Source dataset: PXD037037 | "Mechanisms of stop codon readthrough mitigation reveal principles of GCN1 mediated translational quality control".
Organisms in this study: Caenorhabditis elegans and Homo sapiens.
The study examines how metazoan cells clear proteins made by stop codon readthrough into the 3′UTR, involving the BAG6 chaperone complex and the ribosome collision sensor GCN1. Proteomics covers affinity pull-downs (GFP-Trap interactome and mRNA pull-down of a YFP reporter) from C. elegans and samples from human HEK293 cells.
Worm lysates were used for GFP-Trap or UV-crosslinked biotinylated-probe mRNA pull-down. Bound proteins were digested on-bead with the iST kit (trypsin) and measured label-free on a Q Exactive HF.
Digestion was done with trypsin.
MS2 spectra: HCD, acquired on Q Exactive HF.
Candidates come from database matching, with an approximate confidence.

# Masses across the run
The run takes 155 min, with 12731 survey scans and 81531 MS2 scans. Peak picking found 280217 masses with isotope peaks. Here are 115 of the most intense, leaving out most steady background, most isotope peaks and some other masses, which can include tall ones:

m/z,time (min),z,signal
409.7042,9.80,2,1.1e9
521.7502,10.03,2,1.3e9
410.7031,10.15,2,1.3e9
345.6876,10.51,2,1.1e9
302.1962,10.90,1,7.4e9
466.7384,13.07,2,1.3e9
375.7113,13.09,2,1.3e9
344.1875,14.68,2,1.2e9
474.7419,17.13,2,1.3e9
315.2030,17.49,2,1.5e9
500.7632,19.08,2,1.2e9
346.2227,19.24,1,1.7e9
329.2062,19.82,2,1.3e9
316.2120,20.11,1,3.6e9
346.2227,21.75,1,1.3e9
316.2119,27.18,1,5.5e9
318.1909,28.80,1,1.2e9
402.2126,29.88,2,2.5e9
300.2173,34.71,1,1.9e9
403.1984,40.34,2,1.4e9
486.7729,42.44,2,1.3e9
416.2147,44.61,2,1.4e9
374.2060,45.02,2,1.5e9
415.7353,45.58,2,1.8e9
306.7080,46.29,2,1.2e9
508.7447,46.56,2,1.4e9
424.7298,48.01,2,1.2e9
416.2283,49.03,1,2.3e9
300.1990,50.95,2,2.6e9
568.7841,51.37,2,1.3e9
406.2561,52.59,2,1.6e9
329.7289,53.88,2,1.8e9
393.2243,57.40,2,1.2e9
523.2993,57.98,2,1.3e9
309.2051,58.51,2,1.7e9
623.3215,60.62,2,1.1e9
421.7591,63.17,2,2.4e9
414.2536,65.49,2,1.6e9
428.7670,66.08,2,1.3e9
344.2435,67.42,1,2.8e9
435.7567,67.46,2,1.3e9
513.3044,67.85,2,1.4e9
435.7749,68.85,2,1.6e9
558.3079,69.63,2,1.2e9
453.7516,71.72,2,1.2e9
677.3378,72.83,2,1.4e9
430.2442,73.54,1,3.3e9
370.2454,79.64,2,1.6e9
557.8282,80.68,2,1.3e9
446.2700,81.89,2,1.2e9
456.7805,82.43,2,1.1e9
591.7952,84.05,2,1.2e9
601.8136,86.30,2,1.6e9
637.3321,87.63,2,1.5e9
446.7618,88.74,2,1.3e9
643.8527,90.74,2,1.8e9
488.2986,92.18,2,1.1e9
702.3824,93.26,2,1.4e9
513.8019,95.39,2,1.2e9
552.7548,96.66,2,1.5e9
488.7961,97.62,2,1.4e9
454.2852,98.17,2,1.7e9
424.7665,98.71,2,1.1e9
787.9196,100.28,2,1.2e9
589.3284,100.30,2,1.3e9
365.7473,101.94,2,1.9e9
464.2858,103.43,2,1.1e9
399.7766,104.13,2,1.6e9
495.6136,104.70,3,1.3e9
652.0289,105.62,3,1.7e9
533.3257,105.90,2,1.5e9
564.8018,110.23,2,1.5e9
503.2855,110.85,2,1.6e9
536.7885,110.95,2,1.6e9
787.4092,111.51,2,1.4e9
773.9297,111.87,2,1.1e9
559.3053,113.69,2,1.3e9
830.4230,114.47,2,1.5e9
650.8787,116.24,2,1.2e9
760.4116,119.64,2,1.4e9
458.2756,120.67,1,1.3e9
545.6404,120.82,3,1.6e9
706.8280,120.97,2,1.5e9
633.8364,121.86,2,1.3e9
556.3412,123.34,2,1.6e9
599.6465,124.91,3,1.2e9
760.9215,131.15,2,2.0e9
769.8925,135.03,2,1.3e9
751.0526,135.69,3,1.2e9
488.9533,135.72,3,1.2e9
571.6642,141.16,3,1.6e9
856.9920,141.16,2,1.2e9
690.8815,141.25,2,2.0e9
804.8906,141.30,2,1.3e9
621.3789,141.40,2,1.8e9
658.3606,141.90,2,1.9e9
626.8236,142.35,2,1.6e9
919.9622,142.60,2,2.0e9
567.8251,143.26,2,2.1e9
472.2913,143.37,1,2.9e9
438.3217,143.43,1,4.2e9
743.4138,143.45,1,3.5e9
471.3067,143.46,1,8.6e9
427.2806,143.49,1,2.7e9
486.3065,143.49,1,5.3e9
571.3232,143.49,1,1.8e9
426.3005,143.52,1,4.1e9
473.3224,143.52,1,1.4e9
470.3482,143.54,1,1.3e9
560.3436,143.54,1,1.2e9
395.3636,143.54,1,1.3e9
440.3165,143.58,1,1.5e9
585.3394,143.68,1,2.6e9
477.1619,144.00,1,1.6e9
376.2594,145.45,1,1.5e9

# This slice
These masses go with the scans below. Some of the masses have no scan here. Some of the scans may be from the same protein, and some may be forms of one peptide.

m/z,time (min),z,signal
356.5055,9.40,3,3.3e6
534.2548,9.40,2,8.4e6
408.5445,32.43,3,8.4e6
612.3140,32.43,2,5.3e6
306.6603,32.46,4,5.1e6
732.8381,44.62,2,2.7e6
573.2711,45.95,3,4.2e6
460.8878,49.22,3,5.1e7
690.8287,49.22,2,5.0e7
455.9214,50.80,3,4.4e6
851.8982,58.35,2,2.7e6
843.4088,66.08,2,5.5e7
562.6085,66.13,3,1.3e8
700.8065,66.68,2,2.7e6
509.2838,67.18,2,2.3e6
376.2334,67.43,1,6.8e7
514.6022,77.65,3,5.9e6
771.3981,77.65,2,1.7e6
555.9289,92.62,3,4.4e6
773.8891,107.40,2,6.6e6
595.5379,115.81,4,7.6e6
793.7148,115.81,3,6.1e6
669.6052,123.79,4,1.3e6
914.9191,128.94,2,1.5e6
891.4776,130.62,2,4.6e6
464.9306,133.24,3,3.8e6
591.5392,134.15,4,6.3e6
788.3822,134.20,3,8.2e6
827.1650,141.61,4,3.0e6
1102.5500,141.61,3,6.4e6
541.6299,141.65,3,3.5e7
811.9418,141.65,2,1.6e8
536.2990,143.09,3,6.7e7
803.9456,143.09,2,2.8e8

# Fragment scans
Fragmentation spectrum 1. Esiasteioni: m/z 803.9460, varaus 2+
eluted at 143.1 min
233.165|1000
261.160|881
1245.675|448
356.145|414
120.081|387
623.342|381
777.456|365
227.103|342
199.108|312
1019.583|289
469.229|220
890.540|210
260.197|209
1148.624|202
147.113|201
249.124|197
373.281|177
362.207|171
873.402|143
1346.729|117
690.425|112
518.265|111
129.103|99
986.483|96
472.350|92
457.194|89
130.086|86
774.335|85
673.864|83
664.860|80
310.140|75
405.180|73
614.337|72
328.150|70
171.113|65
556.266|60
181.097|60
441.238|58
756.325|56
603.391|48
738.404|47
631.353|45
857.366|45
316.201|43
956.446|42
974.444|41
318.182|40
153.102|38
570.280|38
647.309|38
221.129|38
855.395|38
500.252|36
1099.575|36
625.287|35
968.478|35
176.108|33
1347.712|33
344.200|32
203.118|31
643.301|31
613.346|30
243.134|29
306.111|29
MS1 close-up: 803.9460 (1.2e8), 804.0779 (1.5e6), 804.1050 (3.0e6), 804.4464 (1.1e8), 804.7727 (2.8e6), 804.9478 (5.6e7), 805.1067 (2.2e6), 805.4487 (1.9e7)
Matched peaks:
y(1): 147.11
y(2): 260.20
y(3): 373.28
y(4): 472.35
y(5): 603.39
y(6): 690.43
y(7): 777.46
y(8): 890.54
y(9): 1019.58
y(10): 1148.62
y(11): 1245.68
y(11)++: 623.34
y(12): 1346.73
y(12)++: 673.86
b(2): 261.16
b(3): 362.21
y(1)-H2O: 129.10
y(1)-NH3: 130.09
y(11)-H2O++: 614.34
y(12)-H2O++: 664.86
b(3)-H2O: 344.20
b(9)-H2O: 986.48
a(2): 233.17
int(TP-CO): 171.11
int(TP-H2O): 181.10
int(TP): 199.11
int(FT-CO): 221.13
int(PE): 227.10
int(EI): 243.13
int(FT): 249.12
int(SSM): 306.11
int(TPE-H2O): 310.14
int(TPE): 328.15
int(PEE): 356.15
int(SSMV): 405.18
int(TPEE): 457.19
int(PEEI): 469.23
int(PEEIS): 556.27
immonium F: 120.08
Peptide call: IFTPEEISSMVLLK
Conf.: high, 99%
Not ruled out: -
Protein: Heat shock protein hsp-1 (hsp-1, P09446)

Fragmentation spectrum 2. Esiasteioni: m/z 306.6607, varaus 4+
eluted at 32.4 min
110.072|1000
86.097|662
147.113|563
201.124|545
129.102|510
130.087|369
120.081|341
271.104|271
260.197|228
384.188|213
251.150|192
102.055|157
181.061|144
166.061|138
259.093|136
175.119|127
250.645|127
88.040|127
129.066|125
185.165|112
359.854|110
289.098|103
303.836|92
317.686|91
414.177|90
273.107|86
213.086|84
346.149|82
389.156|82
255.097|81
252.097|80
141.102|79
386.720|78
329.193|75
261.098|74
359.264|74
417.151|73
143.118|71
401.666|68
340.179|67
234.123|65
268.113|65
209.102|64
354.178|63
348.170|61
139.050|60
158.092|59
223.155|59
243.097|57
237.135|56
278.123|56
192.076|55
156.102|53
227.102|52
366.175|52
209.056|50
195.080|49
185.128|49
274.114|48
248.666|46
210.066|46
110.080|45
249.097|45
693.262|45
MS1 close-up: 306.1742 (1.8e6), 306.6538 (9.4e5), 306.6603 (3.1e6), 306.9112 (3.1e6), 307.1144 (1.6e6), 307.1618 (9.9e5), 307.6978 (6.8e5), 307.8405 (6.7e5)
Matched peaks:
y(1): 147.11
y(2): 260.20
y(3): 359.26
y(4)++: 248.67
y(6)++: 386.72
y(7)+++: 303.84
y(1)-H2O: 129.10
y(1)-NH3: 130.09
a(1): 102.06
int(EHV): 366.18
int(HFE): 414.18
immonium L/I: 86.10
immonium H: 110.07
immonium F: 120.08
Peptide call: ENAHFEHVIK
Conf.: high, 99%
Not ruled out: -
Protein: glutamate--tRNA ligase (ears-1, Q23315)

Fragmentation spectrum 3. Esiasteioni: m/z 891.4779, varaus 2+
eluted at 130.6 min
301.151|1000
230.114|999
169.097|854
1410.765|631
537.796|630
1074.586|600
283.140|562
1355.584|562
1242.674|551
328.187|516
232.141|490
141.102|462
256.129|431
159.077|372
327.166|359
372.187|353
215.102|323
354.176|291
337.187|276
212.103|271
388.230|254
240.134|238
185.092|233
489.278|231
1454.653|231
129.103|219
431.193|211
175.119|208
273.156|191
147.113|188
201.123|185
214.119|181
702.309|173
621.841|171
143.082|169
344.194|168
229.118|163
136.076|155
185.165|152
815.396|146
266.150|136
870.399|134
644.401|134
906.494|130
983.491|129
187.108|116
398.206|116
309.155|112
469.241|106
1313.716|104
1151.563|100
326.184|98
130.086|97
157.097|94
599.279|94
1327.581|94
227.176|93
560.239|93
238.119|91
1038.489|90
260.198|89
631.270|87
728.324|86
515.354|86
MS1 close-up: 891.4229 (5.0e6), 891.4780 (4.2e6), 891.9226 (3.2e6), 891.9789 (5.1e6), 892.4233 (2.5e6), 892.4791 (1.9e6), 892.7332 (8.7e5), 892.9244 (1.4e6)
Matched peaks:
y(1): 147.11
y(2): 260.20
y(5): 515.35
y(6): 644.40
y(8): 906.49
y(10): 1074.59
y(10)++: 537.80
y(12): 1242.67
y(12)++: 621.84
y(13): 1313.72
y(14): 1410.77
b(2): 159.08
b(3): 230.11
b(4): 301.15
b(5): 372.19
b(6): 469.24
y(1)-H2O: 129.10
y(1)-NH3: 130.09
b(3)-H2O: 212.10
b(4)-H2O: 283.14
b(5)-H2O: 354.18
a(4): 273.16
a(5): 344.19
int(AP-CO): 141.10
int(AA): 143.08
int(AP): 169.10
int(AAA): 214.12
int(LL): 227.18
int(AAP): 240.13
int(PAP): 266.15
int(APAP): 337.19
int(PAFD): 431.19
int(PAFDE): 560.24
int(PAPAFD): 599.28
int(PAFDEA): 631.27
Peptide call: SAAAAPAPAPAFDEAALLK
Conf.: high, 99%
Not ruled out: -
Protein: glutamate--tRNA ligase (ears-1, Q23315)

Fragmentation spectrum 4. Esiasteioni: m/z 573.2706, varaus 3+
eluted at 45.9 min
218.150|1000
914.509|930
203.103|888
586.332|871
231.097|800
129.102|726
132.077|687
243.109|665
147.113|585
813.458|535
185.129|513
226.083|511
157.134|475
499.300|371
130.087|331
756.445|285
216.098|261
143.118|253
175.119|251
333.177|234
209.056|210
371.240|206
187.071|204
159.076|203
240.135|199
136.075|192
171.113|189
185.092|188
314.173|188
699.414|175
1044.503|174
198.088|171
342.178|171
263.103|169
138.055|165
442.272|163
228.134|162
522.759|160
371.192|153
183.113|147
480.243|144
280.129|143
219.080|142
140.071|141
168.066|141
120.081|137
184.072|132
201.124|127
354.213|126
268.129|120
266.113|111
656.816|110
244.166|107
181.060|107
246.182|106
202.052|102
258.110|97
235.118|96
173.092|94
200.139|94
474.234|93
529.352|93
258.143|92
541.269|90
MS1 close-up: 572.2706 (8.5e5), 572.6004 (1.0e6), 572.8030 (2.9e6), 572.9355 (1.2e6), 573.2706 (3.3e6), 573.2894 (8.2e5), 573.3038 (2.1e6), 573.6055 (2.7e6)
Matched peaks:
y(1): 147.11
y(2): 218.15
y(3): 333.18
y(4): 480.24
y(8)++: 474.23
y(9): 1044.50
y(9)++: 522.76
b(2): 243.11
b(3): 342.18
y(1)-H2O: 129.10
y(1)-NH3: 130.09
y(2)-H2O: 200.14
y(2)-NH3: 201.12
b(2)-NH3: 226.08
immonium F: 120.08
Peptide call: NQVAM(ox)NPH(ox)NTVFDAK
Conf.: low, 50%
Not ruled out: NQVAM(ox)NP(ox)HNTVFDAK [very low, 20%]; another sequence or form [very low, 30%]
Same sequence; the site is what is uncertain.
Protein: Heat shock protein hsp-1 (hsp-1, P09446), if the peptide is right

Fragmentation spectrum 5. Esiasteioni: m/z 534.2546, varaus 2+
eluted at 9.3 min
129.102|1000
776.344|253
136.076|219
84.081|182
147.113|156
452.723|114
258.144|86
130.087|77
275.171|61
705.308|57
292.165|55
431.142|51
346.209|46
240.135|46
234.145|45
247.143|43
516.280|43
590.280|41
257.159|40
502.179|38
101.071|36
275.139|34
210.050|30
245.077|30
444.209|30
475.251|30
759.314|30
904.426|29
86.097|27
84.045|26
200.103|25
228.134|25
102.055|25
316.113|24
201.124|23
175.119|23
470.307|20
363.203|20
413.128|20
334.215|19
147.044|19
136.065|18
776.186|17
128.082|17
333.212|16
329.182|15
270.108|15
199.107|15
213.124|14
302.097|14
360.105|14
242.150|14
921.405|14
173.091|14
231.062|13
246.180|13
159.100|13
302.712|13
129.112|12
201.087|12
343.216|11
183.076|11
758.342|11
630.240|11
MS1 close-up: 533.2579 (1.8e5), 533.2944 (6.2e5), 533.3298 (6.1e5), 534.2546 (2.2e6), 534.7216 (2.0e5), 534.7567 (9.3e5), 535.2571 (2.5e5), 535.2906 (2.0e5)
Matched peaks:
y(1): 147.11
y(2): 275.17
y(3): 346.21
y(4): 475.25
y(5): 590.28
y(6): 705.31
y(7): 776.34
y(8)++: 452.72
b(2): 292.17
b(3): 363.20
b(8): 921.41
y(1)-H2O: 129.10
y(1)-NH3: 130.09
y(2)-H2O: 257.16
y(2)-NH3: 258.14
y(3)-NH3: 329.18
y(7)-NH3: 759.31
y(8)-NH3++: 444.21
b(2)-NH3: 275.14
int(ADD): 302.10
int(DEA): 316.11
int(DDE): 360.11
int(ADDE): 431.14
immonium E-H2O: 84.05
immonium K-NH3: 84.08
immonium Q: 101.07
immonium E: 102.06
immonium Y: 136.08
Peptide call: YKADDEAQK
Conf.: high, 99%
Not ruled out: -
Protein: Heat shock protein hsp-1 (hsp-1, P09446)

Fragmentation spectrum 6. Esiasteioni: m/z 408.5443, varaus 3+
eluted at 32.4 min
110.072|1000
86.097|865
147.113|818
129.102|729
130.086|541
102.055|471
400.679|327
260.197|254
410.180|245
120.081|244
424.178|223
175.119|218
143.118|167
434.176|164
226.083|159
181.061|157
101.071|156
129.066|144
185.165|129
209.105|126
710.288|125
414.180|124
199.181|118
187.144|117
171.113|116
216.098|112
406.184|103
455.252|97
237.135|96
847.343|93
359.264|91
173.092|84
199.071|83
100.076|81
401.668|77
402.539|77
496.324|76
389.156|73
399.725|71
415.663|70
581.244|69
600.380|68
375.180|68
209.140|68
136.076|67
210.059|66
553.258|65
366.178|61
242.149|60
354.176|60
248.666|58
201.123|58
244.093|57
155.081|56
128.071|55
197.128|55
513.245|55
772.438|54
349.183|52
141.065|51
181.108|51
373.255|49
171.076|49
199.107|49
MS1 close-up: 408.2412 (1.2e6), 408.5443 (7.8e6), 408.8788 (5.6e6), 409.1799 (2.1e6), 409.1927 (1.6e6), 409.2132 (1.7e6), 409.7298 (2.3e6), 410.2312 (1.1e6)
The same neutral mass as scan 2, at another charge and at about the same time. Shared peaks include scan 2's y(1), y(2), y(3) and y(4)++.
Matched peaks:
y(1): 147.11
y(2): 260.20
y(3): 359.26
y(4): 496.32
y(4)++: 248.67
y(6): 772.44
y(7)++: 455.25
b(2): 244.09
y(1)-H2O: 129.10
y(1)-NH3: 130.09
b(2)-H2O: 226.08
b(4)-H2O: 434.18
b(5)-H2O: 581.24
b(6)-H2O: 710.29
b(7)-H2O: 847.34
b(7)-H2O++: 424.18
a(1): 102.06
a(2): 216.10
precursor-H2O+++: 402.54
int(AH-CO): 181.11
int(AH): 209.11
int(HV-CO): 209.14
int(HV): 237.14
int(EHV): 366.18
int(HFE): 414.18
int(FEHV): 513.25
immonium L/I: 86.10
immonium H: 110.07
immonium F: 120.08
Peptide call: ENAHFEHVIK
Conf.: high, 99%
Not ruled out: -
Protein: glutamate--tRNA ligase (ears-1, Q23315)

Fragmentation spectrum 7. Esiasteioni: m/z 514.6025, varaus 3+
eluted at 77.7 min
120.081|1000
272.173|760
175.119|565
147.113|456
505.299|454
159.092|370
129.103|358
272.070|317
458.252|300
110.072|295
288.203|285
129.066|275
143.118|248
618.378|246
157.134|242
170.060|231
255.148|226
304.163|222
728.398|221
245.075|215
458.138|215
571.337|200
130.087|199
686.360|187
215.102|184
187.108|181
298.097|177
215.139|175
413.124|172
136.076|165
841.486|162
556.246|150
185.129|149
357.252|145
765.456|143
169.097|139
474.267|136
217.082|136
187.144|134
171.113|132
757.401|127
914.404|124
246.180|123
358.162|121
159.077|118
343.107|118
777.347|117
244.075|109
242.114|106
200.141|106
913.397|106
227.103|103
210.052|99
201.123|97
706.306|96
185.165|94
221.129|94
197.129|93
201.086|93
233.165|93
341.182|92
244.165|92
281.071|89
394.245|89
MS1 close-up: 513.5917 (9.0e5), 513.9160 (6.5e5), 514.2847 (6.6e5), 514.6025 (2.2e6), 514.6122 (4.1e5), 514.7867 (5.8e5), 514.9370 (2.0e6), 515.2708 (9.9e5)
Matched peaks:
y(1): 147.11
y(2): 246.18
y(5): 505.30
y(6): 618.38
y(7): 765.46
b(6): 706.31
b(7): 777.35
y(1)-H2O: 129.10
y(1)-NH3: 130.09
y(9)-H2O++: 474.27
b(3)-CH4SO: 341.18
immonium F: 120.08
Peptide call: M(ox)KETAEAFLGTTVK
Conf.: fairly high, 90%
Not ruled out: -
Protein: Heat shock protein hsp-1 (hsp-1, P09446)

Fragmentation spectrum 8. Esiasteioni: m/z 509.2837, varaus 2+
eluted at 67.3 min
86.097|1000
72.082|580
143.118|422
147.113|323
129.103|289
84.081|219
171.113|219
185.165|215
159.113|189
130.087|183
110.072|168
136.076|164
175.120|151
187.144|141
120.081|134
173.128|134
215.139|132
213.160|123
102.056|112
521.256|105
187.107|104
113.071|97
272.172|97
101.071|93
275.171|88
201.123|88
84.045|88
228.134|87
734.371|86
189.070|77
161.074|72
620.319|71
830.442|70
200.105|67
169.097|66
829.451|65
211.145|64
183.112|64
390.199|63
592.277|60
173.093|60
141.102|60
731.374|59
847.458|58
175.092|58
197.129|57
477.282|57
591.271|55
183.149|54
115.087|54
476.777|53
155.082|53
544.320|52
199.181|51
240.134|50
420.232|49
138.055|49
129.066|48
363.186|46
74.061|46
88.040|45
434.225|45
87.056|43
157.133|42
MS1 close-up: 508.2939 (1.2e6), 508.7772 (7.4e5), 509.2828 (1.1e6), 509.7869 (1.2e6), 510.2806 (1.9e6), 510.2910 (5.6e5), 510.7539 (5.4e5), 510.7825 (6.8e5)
Matched peaks:
y(1): 147.11
y(3): 363.19
y(4): 434.23
y(5): 521.26
y(6): 620.32
y(7): 734.37
y(8): 847.46
b(2): 171.11
y(1)-H2O: 129.10
y(1)-NH3: 130.09
y(8)-H2O: 829.45
a(2): 143.12
int(AT-H2O): 155.08
int(VS-CO): 159.11
int(VS-H2O): 169.10
int(AT): 173.09
int(VS): 187.11
int(LN): 228.13
immonium V: 72.08
immonium T: 74.06
immonium K-NH3: 84.08
immonium L/I: 86.10
immonium N: 87.06
immonium D: 88.04
Peptide call: GILNVSATDK
Conf.: high, 99%
Not ruled out: -
Protein: Heat shock protein hsp-1 (hsp-1, P09446)

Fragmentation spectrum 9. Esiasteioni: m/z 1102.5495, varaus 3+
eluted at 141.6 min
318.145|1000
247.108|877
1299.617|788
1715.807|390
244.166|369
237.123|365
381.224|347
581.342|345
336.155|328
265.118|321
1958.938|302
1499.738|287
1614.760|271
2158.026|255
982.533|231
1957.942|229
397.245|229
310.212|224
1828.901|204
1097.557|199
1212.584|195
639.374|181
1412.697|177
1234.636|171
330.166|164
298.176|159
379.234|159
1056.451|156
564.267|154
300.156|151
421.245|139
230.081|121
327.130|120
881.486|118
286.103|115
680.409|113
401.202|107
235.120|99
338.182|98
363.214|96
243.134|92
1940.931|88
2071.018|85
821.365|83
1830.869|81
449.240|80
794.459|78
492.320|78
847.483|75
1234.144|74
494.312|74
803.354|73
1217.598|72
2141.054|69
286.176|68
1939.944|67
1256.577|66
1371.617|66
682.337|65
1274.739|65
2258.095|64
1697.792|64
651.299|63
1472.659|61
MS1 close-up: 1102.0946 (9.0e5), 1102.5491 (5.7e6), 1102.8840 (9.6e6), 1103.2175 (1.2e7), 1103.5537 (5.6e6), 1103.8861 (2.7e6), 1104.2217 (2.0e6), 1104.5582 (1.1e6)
Matched peaks:
y(2): 244.17
y(3): 381.22
y(4): 494.31
y(5): 581.34
y(6): 680.41
y(7): 794.46
y(8): 881.49
y(9): 982.53
y(10): 1097.56
y(11): 1212.58
y(12): 1299.62
y(13): 1412.70
y(14): 1499.74
y(15): 1614.76
y(16): 1715.81
y(17): 1828.90
y(18): 1957.94
y(19): 2071.02
b(2): 265.12
b(3): 336.16
b(4): 449.24
b(5): 564.27
b(6): 651.30
y(3)-H2O: 363.21
y(16)-H2O: 1697.79
b(2)-H2O: 247.11
b(3)-H2O: 318.15
b(8)-H2O: 821.37
b(12)-H2O: 1217.60
a(2): 237.12
a(4): 421.25
int(HP): 235.12
int(IE): 243.13
int(TAL): 286.18
int(SPL): 298.18
int(ALD): 300.16
int(PLV): 310.21
int(SIE): 330.17
int(SLH): 338.18
int(SPLV): 397.25
int(TALD): 401.20
int(PLVSIE): 639.37
y(18) isotope: 1958.94
Peptide call: YTALDSTSPLVSIELTDSISDDTSNVSLHPK
Conf.: high, 99%
Not ruled out: -
Protein: glutamate--tRNA ligase (ears-1, Q23315)

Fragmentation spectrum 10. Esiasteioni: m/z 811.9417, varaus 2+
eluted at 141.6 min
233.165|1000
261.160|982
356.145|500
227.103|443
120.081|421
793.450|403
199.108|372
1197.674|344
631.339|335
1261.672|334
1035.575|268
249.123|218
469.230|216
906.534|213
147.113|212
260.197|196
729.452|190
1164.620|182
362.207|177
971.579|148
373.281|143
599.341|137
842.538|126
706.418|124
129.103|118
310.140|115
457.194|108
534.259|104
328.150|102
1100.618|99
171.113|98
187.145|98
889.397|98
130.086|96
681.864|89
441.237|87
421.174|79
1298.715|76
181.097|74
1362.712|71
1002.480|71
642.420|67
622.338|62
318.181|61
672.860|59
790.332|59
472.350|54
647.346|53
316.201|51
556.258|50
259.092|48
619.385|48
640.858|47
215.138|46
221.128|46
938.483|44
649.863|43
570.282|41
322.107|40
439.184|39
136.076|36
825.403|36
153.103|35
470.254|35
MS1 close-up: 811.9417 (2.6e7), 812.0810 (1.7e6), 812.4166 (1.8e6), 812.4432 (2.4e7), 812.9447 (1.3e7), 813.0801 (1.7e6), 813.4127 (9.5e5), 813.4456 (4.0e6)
Against scan 1, this peptide measures about 15.99 Da heavier. Shared peaks include that scan's b(2), b(3), y(1), y(2), y(3) and y(4). Shifted by that mass: that scan's y(5) to 619.39, y(6) to 706.42, y(7) to 793.45, y(8) to 906.53, y(9) to 1035.58.
Matched peaks:
y(1): 147.11
y(2): 260.20
y(3): 373.28
y(4): 472.35
y(5): 619.39
y(6): 706.42
y(7): 793.45
y(8): 906.53
y(9): 1035.58
y(10): 1164.62
y(11): 1261.67
y(11)++: 631.34
y(12): 1362.71
y(12)++: 681.86
b(2): 261.16
b(3): 362.21
y(1)-H2O: 129.10
y(1)-NH3: 130.09
y(6)-CH4SO: 642.42
y(7)-CH4SO: 729.45
y(8)-CH4SO: 842.54
y(9)-CH4SO: 971.58
y(10)-CH4SO: 1100.62
y(11)-CH4SO: 1197.67
y(11)-CH4SO++: 599.34
y(11)-H2O++: 622.34
y(12)-CH4SO: 1298.72
y(12)-CH4SO++: 649.86
y(12)-H2O++: 672.86
a(2): 233.17
int(TP-CO): 171.11
int(TP-H2O): 181.10
int(TP): 199.11
int(FT-CO): 221.13
int(PE): 227.10
int(FT): 249.12
int(EE): 259.09
int(TPE-H2O): 310.14
int(SSM(ox)): 322.11
int(TPE): 328.15
int(PEE): 356.15
int(SSM(ox)V): 421.17
int(TPEE): 457.19
int(PEEI): 469.23
int(PEEIS): 556.26
immonium F: 120.08
Peptide call: IFTPEEISSM(ox)VLLK
Conf.: high, 99%
Not ruled out: -
Protein: Heat shock protein hsp-1 (hsp-1, P09446)

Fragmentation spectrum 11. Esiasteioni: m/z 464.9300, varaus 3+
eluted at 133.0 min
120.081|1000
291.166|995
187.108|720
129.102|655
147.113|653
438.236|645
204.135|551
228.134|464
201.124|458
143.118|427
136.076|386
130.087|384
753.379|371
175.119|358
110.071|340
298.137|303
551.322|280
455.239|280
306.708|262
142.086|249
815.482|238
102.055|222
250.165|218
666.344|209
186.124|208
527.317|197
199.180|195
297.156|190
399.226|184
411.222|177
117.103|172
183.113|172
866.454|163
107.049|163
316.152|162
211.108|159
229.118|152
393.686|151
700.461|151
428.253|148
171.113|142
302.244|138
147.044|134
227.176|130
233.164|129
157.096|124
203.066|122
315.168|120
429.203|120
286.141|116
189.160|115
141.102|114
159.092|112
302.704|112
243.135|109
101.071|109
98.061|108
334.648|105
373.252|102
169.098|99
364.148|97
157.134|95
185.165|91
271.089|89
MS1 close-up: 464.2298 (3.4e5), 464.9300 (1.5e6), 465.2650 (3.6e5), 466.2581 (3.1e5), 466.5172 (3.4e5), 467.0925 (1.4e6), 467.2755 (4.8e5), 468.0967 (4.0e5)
Matched peaks:
y(1): 147.11
y(2): 204.14
y(3): 291.17
y(4): 438.24
y(5): 551.32
y(6): 666.34
y(7): 753.38
y(8): 866.45
b(2): 228.13
b(4): 527.32
y(1)-H2O: 129.10
y(1)-NH3: 130.09
y(2)-H2O: 186.12
y(2)-NH3: 187.11
b(2)-NH3: 211.11
int(LS-H2O): 183.11
int(LL-CO): 199.18
int(LS): 201.12
int(SD): 203.07
int(LL): 227.18
int(DL): 229.12
int(LSD-H2O): 298.14
int(QK(cm)): 315.17
int(LSD): 316.15
int(QK(cm)L): 428.25
immonium Q: 101.07
immonium F: 120.08
Peptide call: VQK(cm)LLSDLFSGK
Conf.: medium, 75%
Not ruled out: another sequence or form [very low, 25%]
Protein: Heat shock protein hsp-1 (hsp-1, P09446), if the peptide is right

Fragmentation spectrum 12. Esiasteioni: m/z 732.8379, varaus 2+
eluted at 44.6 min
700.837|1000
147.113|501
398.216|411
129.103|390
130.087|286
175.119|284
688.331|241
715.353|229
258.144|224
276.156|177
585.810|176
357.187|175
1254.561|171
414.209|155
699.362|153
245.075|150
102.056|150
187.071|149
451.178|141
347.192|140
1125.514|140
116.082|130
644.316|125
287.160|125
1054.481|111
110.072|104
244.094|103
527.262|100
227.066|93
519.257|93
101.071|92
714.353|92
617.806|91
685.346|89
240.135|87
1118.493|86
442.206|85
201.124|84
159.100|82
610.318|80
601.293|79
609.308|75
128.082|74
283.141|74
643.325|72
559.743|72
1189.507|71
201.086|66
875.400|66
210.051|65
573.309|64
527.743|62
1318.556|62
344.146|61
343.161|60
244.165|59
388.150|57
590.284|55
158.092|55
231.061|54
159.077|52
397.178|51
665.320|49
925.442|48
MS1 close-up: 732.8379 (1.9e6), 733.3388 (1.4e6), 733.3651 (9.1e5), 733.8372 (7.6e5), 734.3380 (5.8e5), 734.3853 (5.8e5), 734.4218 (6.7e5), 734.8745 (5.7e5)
Matched peaks:
y(1): 147.11
y(2): 276.16
y(3): 347.19
y(5): 590.28
y(10)++: 617.81
b(2): 231.06
b(3): 344.15
b(7): 875.40
b(9): 1118.49
b(9)++: 559.74
b(10): 1189.51
b(11): 1318.56
y(1)-H2O: 129.10
y(1)-NH3: 130.09
y(2)-H2O: 258.14
y(10)-CH4SO++: 585.81
b(8)-CH4SO: 925.44
b(9)-CH4SO: 1054.48
b(10)-CH4SO: 1125.51
b(11)-CH4SO: 1254.56
precursor-CH4SO++: 700.84
int(VNE): 343.16
immonium E: 102.06
Peptide call: DDIERM(ox)VNEAEK
Conf.: high, 99%
Not ruled out: -
Protein: Heat shock protein hsp-1 (hsp-1, P09446)

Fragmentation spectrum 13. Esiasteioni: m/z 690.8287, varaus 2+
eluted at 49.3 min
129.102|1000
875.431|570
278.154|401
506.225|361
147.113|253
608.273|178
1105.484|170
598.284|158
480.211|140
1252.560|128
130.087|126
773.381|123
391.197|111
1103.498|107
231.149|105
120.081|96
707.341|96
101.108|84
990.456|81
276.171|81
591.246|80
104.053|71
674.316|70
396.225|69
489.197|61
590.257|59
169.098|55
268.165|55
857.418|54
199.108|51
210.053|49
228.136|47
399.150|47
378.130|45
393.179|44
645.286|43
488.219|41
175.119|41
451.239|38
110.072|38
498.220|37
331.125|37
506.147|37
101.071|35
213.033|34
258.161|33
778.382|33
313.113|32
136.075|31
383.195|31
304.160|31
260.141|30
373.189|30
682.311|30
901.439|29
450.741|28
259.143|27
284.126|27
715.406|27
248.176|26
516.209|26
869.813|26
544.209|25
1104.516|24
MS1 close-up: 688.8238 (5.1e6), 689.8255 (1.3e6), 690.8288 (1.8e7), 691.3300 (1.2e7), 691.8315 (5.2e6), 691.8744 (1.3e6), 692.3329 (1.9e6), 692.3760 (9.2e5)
Matched peaks:
y(1): 147.11
y(2): 278.15
y(3): 393.18
y(4): 480.21
y(5): 608.27
y(6): 707.34
y(7): 778.38
y(8): 875.43
y(9): 990.46
y(10): 1105.48
y(11): 1252.56
b(2): 276.17
b(3): 391.20
b(4): 506.23
b(6): 674.32
b(7): 773.38
b(8): 901.44
b(10): 1103.50
y(1)-H2O: 129.10
y(1)-NH3: 130.09
y(2)-H2O: 260.14
y(5)-H2O: 590.26
y(5)-NH3: 591.25
y(8)-H2O: 857.42
b(2)-H2O: 258.16
b(2)-NH3: 259.14
b(3)-H2O: 373.19
b(4)-H2O: 488.22
b(4)-NH3: 489.20
a(1): 101.11
a(2): 248.18
precursor-NH3++: 682.31
int(PA): 169.10
int(VQ): 228.14
int(PAV): 268.17
int(DPA): 284.13
int(QSD-H2O): 313.11
int(QSD): 331.13
int(FDD): 378.13
int(DPAV): 383.20
int(PAVQ): 396.23
int(DDPA): 399.15
int(PAVQSD): 598.28
immonium Q: 101.07
immonium M: 104.05
immonium F: 120.08
Peptide call: KFDDPAVQSDMK
Conf.: high, 99%
Not ruled out: -
Protein: Heat shock protein hsp-1 (hsp-1, P09446)

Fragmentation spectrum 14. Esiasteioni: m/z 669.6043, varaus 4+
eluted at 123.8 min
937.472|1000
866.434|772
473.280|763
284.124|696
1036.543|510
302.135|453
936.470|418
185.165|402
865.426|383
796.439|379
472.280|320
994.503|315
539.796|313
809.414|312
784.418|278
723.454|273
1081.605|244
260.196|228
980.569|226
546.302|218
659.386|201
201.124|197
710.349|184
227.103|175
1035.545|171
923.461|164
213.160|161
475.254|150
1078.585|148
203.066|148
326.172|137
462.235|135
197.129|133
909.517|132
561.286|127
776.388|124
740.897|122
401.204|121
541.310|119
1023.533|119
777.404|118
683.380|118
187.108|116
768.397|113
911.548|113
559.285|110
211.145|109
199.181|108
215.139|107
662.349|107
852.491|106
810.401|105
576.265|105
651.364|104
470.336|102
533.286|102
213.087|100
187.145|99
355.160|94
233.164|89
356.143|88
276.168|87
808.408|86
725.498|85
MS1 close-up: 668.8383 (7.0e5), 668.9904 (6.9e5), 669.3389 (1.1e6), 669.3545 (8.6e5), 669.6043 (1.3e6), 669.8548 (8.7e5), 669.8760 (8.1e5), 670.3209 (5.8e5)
Matched peaks:
y(4): 475.25
y(5): 546.30
y(6): 659.39
y(7): 796.44
y(8): 909.52
y(9): 980.57
y(10): 1081.61
y(10)++: 541.31
y(13)++: 683.38
y(14)++: 740.90
y(15)++: 784.42
b(7): 710.35
b(8): 809.41
b(9): 923.46
b(9)++: 462.24
b(10): 994.50
a(2): 199.18
int(SDV-H2O): 284.12
int(SDV): 302.14
Peptide call: LLSHGSDVNALSN(deam)GNLTALHLAVNSR at M+1
Conf.: fairly high, 85%
Not ruled out: another sequence or form [very low, 15%]
Protein: ANK_REP_REGION domain-containing protein (CELE_F26F4.12, Q95QI6)

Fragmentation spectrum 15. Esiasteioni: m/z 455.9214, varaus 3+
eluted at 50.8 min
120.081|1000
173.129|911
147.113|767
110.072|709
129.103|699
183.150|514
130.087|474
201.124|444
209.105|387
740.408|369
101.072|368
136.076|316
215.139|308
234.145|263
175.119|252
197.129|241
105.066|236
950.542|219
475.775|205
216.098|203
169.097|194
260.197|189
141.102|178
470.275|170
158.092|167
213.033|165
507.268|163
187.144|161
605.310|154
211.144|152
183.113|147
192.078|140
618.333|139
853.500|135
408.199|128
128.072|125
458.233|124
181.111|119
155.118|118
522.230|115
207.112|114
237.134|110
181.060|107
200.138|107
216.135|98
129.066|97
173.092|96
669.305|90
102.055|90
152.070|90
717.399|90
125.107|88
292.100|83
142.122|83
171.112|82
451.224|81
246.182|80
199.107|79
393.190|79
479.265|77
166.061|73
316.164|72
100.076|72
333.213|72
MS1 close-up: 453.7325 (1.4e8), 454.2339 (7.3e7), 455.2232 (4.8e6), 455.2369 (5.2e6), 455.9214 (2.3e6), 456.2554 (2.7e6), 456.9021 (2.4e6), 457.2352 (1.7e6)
Matched peaks:
y(1): 147.11
y(2): 234.15
y(3): 333.21
y(4): 470.28
y(7): 740.41
y(9): 950.54
y(9)++: 475.78
b(2): 201.12
y(1)-H2O: 129.10
y(1)-NH3: 130.09
y(2)-H2O: 216.14
b(2)-H2O: 183.11
a(2): 173.13
int(GNVH): 408.20
int(PIGNVH): 618.33
immonium Q: 101.07
immonium H: 110.07
Peptide call: LSSQPIGNVHVSK
Conf.: high, 99%
Not ruled out: -
Protein: Translation initiation factor eIF2B subunit epsilon (eif-2bepsilon, Q18994)

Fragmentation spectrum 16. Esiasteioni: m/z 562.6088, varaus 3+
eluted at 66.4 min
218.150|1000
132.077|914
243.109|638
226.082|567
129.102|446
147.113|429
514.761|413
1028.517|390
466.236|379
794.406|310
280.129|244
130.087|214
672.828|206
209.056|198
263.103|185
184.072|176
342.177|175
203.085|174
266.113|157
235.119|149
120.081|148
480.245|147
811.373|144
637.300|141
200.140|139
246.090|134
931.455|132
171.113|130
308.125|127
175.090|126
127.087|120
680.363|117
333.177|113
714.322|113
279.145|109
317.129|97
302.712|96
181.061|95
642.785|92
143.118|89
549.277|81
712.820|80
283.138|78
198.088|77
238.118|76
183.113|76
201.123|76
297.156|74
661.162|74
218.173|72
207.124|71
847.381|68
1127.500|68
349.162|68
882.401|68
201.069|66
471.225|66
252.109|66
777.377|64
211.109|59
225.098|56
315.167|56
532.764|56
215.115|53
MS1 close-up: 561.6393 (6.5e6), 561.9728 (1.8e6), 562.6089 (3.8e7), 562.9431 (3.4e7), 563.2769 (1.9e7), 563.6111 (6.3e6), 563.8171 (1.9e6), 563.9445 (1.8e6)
Matched peaks:
y(1): 147.11
y(2): 218.15
y(3): 333.18
y(4): 480.25
y(6): 680.36
y(7): 794.41
y(8): 931.46
y(8)++: 466.24
y(9): 1028.52
y(9)++: 514.76
y(11)++: 637.30
y(12)++: 672.83
b(2): 243.11
b(3): 342.18
y(1)-H2O: 129.10
y(1)-NH3: 130.09
y(2)-H2O: 200.14
y(2)-NH3: 201.12
y(3)-H2O: 315.17
y(7)-NH3: 777.38
b(2)-H2O: 225.10
b(2)-NH3: 226.08
a(2): 215.12
int(VA-CO): 143.12
int(VA): 171.11
int(AM-CO): 175.09
int(AM): 203.09
int(PH-CO): 207.12
int(PH): 235.12
int(MN): 246.09
int(HN): 252.11
int(FD): 263.10
int(AMN): 317.13
int(NPH): 349.16
int(PHNTV): 549.28
immonium F: 120.08
Peptide call: NQVAMNPHNTVFDAK
Conf.: high, 99%
Not ruled out: -
Protein: Heat shock protein hsp-1 (hsp-1, P09446)

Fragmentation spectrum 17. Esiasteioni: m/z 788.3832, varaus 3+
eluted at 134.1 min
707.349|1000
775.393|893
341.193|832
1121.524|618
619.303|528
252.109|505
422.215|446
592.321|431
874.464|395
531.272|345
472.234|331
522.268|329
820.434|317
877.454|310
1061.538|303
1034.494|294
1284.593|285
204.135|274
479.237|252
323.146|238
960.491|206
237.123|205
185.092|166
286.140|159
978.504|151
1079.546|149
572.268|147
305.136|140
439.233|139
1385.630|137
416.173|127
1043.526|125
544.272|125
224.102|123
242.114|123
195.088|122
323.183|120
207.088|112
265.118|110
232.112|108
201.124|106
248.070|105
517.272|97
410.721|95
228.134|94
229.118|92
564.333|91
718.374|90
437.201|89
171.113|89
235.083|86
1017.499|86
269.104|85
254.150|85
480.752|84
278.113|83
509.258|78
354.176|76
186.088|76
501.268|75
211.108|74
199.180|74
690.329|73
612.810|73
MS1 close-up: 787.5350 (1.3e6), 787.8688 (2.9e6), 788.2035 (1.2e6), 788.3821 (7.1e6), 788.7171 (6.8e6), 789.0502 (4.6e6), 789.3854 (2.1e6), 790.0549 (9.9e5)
Matched peaks:
y(2): 204.14
y(3): 341.19
y(4): 472.23
y(5): 619.30
y(6): 718.37
y(7): 775.39
y(8): 874.46
y(9): 1034.49
y(10): 1121.52
y(11): 1284.59
y(12): 1385.63
b(2): 252.11
b(3): 323.15
b(4): 422.22
b(5): 479.24
b(6): 592.32
b(7): 707.35
b(7)++: 354.18
b(8): 820.43
b(8)++: 410.72
b(9): 877.45
b(9)++: 439.23
b(10): 978.50
b(11): 1079.55
y(3)-H2O: 323.18
b(2)-NH3: 235.08
b(3)-H2O: 305.14
b(7)-NH3: 690.33
b(10)-H2O: 960.49
b(10)-H2O++: 480.75
b(11)-H2O: 1061.54
b(11)-H2O++: 531.27
b(12)-H2O++: 612.81
int(AV): 171.11
int(NA): 186.09
int(HG): 195.09
int(ID-CO): 201.12
int(AVG): 228.13
int(ID): 229.12
int(TY-CO): 237.12
int(SC(cam)): 248.07
int(TY): 265.12
int(GID): 286.14
int(FMH): 416.17
Peptide call: HNAVGIDLGTTYSC(cam)VGVFMHGK
Conf.: high, 99%
Not ruled out: -
Protein: Heat shock protein hsp-1 (hsp-1, P09446)

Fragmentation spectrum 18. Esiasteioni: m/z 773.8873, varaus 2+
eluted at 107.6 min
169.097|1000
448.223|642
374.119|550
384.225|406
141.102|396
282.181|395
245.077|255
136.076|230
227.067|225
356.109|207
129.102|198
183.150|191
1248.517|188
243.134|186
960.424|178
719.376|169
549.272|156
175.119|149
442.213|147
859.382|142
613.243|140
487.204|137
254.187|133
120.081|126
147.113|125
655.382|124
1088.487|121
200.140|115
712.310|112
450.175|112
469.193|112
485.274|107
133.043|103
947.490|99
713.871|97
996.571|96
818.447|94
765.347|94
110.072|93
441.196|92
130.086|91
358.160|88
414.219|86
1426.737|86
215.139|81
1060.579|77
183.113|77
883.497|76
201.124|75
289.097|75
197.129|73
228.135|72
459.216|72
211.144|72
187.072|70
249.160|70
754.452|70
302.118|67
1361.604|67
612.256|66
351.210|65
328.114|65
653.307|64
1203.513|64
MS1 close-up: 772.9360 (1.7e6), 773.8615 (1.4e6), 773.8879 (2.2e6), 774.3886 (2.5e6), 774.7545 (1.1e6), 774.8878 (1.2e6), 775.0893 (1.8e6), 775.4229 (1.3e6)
Matched peaks:
y(1): 147.11
y(4): 448.22
y(5): 549.27
y(7): 719.38
y(8): 818.45
y(9): 947.49
y(10): 1060.58
b(2): 245.08
b(3): 374.12
b(4): 487.20
y(1)-H2O: 129.10
y(1)-NH3: 130.09
y(4)-CH4SO: 384.23
y(5)-CH4SO: 485.27
y(7)-CH4SO: 655.38
y(8)-CH4SO: 754.45
y(10)-CH4SO: 996.57
b(2)-H2O: 227.07
b(3)-H2O: 356.11
b(4)-H2O: 469.19
int(PGM(ox)): 302.12
int(DEI): 358.16
Peptide call: EDEIIEVGITPGM(ox)K
Conf.: high, 99%
Not ruled out: -
Protein: DNaJ domain (Prokaryotic heat shock protein) (dnj-12, O45502)

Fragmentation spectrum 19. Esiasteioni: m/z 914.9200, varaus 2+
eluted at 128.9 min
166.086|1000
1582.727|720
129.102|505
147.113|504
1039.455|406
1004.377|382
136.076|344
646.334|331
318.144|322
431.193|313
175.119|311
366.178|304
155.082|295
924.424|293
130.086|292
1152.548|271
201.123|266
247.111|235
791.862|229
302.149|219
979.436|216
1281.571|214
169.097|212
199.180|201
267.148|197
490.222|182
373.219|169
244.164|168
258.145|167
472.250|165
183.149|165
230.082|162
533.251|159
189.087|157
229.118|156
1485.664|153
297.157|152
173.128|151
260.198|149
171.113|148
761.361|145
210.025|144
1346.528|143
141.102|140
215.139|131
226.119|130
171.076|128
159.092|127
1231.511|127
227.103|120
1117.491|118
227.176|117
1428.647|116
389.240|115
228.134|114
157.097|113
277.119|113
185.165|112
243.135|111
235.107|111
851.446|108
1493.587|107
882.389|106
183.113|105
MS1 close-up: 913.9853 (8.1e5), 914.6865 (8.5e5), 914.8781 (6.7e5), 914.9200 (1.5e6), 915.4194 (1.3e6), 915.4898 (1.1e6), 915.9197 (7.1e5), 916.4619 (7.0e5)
Matched peaks:
y(1): 175.12
y(3): 373.22
y(4): 533.25
y(5): 646.33
y(6): 761.36
y(7): 924.42
y(8): 1039.46
y(10): 1281.57
y(11): 1428.65
y(12): 1485.66
y(13): 1582.73
y(13)++: 791.86
b(2): 247.11
b(2)-CH4SO: 183.11
int(PGF): 302.15
int(PGFE): 431.19
immonium Y: 136.08
Peptide call: VM(ox)PGFEIDYDIC(cam)PTR
Conf.: high, 99%
Not ruled out: -
Protein: L-threonine 3-dehydrogenase, mitochondrial (CELE_F08F3.4, Q22945)

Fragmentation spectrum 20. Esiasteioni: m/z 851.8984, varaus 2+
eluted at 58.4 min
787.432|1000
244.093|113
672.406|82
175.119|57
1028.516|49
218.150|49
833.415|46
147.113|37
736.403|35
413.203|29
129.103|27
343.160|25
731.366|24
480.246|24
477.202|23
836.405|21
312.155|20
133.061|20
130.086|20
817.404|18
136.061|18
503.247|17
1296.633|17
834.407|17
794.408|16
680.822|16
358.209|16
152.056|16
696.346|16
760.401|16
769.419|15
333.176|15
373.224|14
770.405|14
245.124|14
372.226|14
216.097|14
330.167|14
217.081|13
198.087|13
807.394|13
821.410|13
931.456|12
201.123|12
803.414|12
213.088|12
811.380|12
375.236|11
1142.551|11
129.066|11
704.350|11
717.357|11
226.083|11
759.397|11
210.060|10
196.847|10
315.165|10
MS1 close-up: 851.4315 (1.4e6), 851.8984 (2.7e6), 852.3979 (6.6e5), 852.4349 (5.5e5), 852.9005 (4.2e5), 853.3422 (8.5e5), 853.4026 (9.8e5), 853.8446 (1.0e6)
Against scan 16, the neutral mass is about 16.98 Da heavier. Recurring here: that scan's y(1), y(2), y(3), y(4), y(7), y(8) and y(9).
Matched peaks:
y(1): 147.11
y(2): 218.15
y(3): 333.18
y(4): 480.25
y(7): 794.41
y(8): 931.46
y(9): 1028.52
y(10): 1142.55
y(12)++: 680.82
b(2): 244.09
b(3): 343.16
y(1)-H2O: 129.10
y(1)-NH3: 130.09
y(2)-NH3: 201.12
y(12)-CH4SO: 1296.63
b(2)-H2O: 226.08
a(2): 216.10
a(3): 315.17
Peptide call: N(deam)QVAM(ox)NPHNTVFDAK
Conf.: medium, 80%
Not ruled out: NQ(deam)VAM(ox)NPHNTVFDAK [very low, 15%]
Same sequence; the site is what is uncertain.
Protein: Heat shock protein hsp-1 (hsp-1, P09446)

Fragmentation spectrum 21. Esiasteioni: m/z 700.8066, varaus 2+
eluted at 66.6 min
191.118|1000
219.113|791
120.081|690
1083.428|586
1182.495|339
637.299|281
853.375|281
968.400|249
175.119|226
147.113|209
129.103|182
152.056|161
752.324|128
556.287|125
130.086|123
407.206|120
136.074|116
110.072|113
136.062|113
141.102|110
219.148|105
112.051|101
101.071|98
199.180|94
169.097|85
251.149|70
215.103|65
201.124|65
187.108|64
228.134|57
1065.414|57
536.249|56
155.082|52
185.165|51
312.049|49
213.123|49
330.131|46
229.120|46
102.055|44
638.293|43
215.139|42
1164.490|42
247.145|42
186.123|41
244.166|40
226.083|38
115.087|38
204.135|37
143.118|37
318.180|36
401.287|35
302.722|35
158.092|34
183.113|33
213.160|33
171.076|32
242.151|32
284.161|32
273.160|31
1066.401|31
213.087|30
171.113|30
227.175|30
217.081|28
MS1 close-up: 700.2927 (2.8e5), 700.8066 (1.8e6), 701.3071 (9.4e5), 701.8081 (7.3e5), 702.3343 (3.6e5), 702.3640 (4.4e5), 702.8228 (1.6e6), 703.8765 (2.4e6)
Matched peaks:
y(1): 175.12
y(3): 407.21
y(4): 536.25
y(5): 637.30
y(6): 752.32
y(7): 853.38
y(8): 968.40
y(9): 1083.43
y(10): 1182.50
b(2): 219.11
b(3): 318.18
y(1)-NH3: 158.09
y(9)-H2O: 1065.41
y(9)-NH3: 1066.40
y(10)-H2O: 1164.49
a(2): 191.12
int(VD-CO): 187.11
int(VD): 215.10
int(DT): 217.08
int(FV-CO): 219.15
int(FV): 247.15
int(VDD): 330.13
immonium E: 102.06
immonium F: 120.08
Peptide call: AFVDDTDTETMR
Conf.: high, 99%
Not ruled out: -
Protein: glutamate--tRNA ligase (ears-1, Q23315)

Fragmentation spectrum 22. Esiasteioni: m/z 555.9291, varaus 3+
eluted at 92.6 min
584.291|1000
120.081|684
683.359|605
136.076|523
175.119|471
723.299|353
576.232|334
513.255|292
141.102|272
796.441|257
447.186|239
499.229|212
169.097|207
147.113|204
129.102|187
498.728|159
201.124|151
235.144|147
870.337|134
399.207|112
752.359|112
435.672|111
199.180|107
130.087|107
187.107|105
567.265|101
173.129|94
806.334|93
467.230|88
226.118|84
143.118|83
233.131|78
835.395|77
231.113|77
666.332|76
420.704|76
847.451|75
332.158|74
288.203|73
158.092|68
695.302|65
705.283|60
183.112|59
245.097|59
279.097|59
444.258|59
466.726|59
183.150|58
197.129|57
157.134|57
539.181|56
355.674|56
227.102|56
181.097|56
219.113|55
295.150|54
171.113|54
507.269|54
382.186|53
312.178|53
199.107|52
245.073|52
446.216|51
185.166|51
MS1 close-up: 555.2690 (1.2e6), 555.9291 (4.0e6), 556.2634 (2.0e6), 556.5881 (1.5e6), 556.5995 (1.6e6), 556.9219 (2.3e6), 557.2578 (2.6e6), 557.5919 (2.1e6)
Matched peaks:
y(1): 175.12
y(2): 312.18
y(3): 399.21
y(4): 513.26
y(5): 584.29
y(6): 683.36
y(7): 796.44
b(2): 169.10
b(3): 332.16
b(4): 447.19
b(5): 576.23
b(6): 723.30
b(7): 870.34
y(1)-NH3: 158.09
y(2)-NH3: 295.15
y(3)-NH3: 382.19
y(5)-NH3: 567.27
y(6)-NH3: 666.33
b(6)-H2O: 705.28
b(7)-CH4SO: 806.33
a(2): 141.10
a(6): 695.30
int(VA-CO): 143.12
int(VA): 171.11
int(YD): 279.10
int(DEFM(ox)): 539.18
immonium F: 120.08
immonium Y: 136.08
Peptide call: PAYDEFM(ox)IVANSHR
Conf.: high, 99%
Not ruled out: -
Protein: Probable dolichyl-diphosphooligosaccharide--protein glycosyltransferase subunit 3 (ZK686.3, P34669)

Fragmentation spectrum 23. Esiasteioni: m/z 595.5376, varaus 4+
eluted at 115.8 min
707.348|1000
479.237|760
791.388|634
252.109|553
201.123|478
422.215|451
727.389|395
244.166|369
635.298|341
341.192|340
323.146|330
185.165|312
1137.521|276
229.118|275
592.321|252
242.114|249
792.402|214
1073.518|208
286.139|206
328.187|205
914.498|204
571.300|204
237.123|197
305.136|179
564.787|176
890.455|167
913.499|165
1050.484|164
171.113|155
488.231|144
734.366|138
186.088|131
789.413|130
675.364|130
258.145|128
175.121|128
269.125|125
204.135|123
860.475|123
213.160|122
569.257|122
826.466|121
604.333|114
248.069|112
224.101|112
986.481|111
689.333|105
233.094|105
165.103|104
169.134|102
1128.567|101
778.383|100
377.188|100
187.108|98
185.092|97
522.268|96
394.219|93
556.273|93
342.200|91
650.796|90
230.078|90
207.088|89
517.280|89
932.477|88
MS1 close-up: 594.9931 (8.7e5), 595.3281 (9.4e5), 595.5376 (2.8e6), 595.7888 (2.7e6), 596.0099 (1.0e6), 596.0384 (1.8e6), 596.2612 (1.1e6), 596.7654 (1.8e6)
Compared with scan 17, the neutral mass is about 15.99 Da heavier. Shared peaks include scan 17's b(2), b(3), b(4), b(5), b(6), b(7), y(2) and y(3). Moved by the same mass: scan 17's y(4) to 488.23, y(5) to 635.30, y(6) to 734.37, y(7) to 791.39, y(8) to 890.46.
Matched peaks:
y(2): 204.14
y(3): 341.19
y(4): 488.23
y(5): 635.30
y(6): 734.37
y(7): 791.39
y(8): 890.46
y(9): 1050.48
y(10): 1137.52
y(10)++: 569.26
y(11)++: 650.80
b(2): 252.11
b(3): 323.15
b(4): 422.22
b(5): 479.24
b(6): 592.32
b(7): 707.35
y(2)-NH3: 187.11
y(5)-CH4SO: 571.30
y(7)-CH4SO: 727.39
y(10)-CH4SO: 1073.52
b(3)-H2O: 305.14
b(7)-H2O: 689.33
a(4): 394.22
int(AV): 171.11
int(NA): 186.09
int(ID-CO): 201.12
int(ID): 229.12
int(SC(cam)): 248.07
int(GID): 286.14
Peptide call: HNAVGIDLGTTYSC(cam)VGVFM(ox)HGK
Conf.: high, 99%
Not ruled out: -
Protein: Heat shock protein hsp-1 (hsp-1, P09446)

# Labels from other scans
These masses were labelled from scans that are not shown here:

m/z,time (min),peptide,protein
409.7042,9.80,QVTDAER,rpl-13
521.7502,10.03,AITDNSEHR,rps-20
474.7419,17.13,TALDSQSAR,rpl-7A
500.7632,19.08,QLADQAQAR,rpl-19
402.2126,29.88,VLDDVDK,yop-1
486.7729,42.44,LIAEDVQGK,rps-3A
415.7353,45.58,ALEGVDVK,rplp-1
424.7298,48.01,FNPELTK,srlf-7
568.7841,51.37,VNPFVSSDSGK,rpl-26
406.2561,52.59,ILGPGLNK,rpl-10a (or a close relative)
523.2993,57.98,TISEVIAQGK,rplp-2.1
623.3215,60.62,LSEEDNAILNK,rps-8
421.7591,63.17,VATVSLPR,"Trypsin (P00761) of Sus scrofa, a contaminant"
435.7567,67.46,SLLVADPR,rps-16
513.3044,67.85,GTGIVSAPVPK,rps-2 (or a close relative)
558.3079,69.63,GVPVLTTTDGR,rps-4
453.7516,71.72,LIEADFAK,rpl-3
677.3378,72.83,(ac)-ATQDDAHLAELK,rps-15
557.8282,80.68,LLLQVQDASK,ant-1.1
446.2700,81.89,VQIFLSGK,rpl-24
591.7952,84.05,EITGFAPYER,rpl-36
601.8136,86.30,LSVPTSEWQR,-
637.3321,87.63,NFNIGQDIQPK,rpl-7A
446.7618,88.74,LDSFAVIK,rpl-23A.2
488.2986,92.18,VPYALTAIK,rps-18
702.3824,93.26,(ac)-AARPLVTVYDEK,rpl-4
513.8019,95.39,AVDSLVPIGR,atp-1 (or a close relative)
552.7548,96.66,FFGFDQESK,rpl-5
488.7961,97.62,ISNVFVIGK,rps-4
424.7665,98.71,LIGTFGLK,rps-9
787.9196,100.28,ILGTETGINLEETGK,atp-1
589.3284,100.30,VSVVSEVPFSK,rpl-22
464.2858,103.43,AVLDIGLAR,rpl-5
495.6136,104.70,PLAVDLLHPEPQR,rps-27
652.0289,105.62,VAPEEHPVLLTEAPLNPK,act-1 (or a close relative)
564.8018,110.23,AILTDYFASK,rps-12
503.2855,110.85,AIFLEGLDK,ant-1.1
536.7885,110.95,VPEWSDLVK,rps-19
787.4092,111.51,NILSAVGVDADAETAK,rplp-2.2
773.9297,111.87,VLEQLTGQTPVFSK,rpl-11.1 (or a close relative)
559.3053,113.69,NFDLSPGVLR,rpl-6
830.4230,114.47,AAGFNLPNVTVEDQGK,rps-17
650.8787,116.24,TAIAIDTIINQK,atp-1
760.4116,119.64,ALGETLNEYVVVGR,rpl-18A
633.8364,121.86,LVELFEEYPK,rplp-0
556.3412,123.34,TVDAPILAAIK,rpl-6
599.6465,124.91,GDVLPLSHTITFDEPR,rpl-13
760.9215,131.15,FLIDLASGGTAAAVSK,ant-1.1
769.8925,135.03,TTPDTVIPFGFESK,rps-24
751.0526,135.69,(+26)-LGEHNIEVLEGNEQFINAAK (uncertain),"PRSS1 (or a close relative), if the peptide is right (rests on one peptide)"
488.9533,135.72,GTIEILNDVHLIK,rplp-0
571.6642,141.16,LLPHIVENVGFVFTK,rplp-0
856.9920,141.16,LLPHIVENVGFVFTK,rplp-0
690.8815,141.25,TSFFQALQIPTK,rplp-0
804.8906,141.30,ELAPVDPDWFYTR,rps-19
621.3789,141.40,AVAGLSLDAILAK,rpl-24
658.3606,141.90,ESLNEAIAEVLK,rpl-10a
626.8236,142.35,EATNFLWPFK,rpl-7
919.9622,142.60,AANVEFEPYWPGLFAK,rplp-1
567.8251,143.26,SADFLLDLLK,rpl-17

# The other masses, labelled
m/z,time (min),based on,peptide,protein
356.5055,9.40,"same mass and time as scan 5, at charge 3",YKADDEAQK,hsp-1
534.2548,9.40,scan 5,YKADDEAQK,hsp-1
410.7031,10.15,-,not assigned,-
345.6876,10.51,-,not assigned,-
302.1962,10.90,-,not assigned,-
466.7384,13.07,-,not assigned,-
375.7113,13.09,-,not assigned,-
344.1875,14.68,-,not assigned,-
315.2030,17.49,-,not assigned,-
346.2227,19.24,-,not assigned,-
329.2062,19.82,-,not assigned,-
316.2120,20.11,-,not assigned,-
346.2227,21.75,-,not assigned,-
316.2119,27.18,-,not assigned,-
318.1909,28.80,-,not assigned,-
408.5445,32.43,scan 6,ENAHFEHVIK,ears-1
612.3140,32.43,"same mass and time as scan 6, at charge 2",ENAHFEHVIK,ears-1
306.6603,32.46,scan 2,ENAHFEHVIK,ears-1
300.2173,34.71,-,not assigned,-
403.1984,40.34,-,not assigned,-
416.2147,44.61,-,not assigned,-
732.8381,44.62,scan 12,DDIERM(ox)VNEAEK,hsp-1
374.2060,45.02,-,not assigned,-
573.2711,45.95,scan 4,NQVAM(ox)NPH(ox)NTVFDAK (uncertain),"hsp-1, if the peptide is right"
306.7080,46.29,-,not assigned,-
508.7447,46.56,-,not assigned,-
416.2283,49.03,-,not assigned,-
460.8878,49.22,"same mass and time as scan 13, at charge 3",KFDDPAVQSDMK,hsp-1
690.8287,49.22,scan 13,KFDDPAVQSDMK,hsp-1
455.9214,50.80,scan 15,LSSQPIGNVHVSK,eif-2bepsilon
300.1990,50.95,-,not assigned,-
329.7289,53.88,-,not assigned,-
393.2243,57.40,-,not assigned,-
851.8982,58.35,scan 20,N(deam)QVAM(ox)NPHNTVFDAK (site uncertain),hsp-1
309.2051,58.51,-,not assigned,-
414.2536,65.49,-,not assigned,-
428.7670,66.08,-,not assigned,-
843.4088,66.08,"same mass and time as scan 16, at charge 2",NQVAMNPHNTVFDAK,hsp-1
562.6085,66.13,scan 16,NQVAMNPHNTVFDAK,hsp-1
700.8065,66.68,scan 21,AFVDDTDTETMR,ears-1
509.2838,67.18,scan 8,GILNVSATDK,hsp-1
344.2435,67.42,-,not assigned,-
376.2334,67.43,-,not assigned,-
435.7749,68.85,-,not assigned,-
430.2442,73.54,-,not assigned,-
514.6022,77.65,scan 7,M(ox)KETAEAFLGTTVK,hsp-1
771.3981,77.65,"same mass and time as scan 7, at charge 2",M(ox)KETAEAFLGTTVK,hsp-1
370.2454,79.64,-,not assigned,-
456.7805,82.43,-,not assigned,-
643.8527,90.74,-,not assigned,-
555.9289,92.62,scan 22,PAYDEFM(ox)IVANSHR,ZK686.3
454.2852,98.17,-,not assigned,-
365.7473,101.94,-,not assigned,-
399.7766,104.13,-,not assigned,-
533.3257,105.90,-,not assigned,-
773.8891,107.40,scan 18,EDEIIEVGITPGM(ox)K,dnj-12
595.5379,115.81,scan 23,HNAVGIDLGTTYSC(cam)VGVFM(ox)HGK,hsp-1
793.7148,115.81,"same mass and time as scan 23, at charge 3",HNAVGIDLGTTYSC(cam)VGVFM(ox)HGK,hsp-1
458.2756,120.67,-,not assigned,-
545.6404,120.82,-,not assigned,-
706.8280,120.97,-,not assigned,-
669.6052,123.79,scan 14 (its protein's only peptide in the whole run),LLSHGSDVNALSN(deam)GNLTALHLAVNSR at M+1,ANK_REP_REGION domain-containing protein (Q95QI6) (rests on one peptide)
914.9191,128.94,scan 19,VM(ox)PGFEIDYDIC(cam)PTR,"L-threonine 3-dehydrogenase, mitochondrial (Q22945)"
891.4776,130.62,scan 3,SAAAAPAPAPAFDEAALLK,ears-1
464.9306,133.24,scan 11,VQK(cm)LLSDLFSGK (uncertain),"hsp-1, if the peptide is right"
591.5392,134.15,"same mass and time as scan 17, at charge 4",HNAVGIDLGTTYSC(cam)VGVFMHGK,hsp-1
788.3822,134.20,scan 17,HNAVGIDLGTTYSC(cam)VGVFMHGK,hsp-1
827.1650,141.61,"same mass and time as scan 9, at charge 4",YTALDSTSPLVSIELTDSISDDTSNVSLHPK,ears-1
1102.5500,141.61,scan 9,YTALDSTSPLVSIELTDSISDDTSNVSLHPK,ears-1
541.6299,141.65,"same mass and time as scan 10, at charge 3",IFTPEEISSM(ox)VLLK,hsp-1
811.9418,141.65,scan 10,IFTPEEISSM(ox)VLLK,hsp-1
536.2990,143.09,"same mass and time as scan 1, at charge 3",IFTPEEISSMVLLK,hsp-1
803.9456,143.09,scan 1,IFTPEEISSMVLLK,hsp-1
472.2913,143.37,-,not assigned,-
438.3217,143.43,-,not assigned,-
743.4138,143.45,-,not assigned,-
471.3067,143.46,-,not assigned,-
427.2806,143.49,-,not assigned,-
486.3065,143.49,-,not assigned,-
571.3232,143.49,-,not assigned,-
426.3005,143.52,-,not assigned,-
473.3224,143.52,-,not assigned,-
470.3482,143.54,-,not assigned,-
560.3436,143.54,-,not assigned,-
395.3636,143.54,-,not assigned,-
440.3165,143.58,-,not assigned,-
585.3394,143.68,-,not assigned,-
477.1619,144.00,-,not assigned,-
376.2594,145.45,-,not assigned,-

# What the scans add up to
- Scans 1, 5, 7, 8, 10, 12, 13, 16, 17, 20 and 23: 8 peptides of Heat shock protein hsp-1 (hsp-1, P09446). These scans cover residues 4-25, 57-71, 77-88, 114-141, 485-494 and 514-534 of its 640 residues. Scans 4 and 11 may belong here too.
- Scans 2, 3, 6, 9 and 21: 4 peptides of glutamate--tRNA ligase (ears-1, Q23315). These scans cover residues 240-249, 285-296, 503-533 and 1073-1091 of its 1149 residues.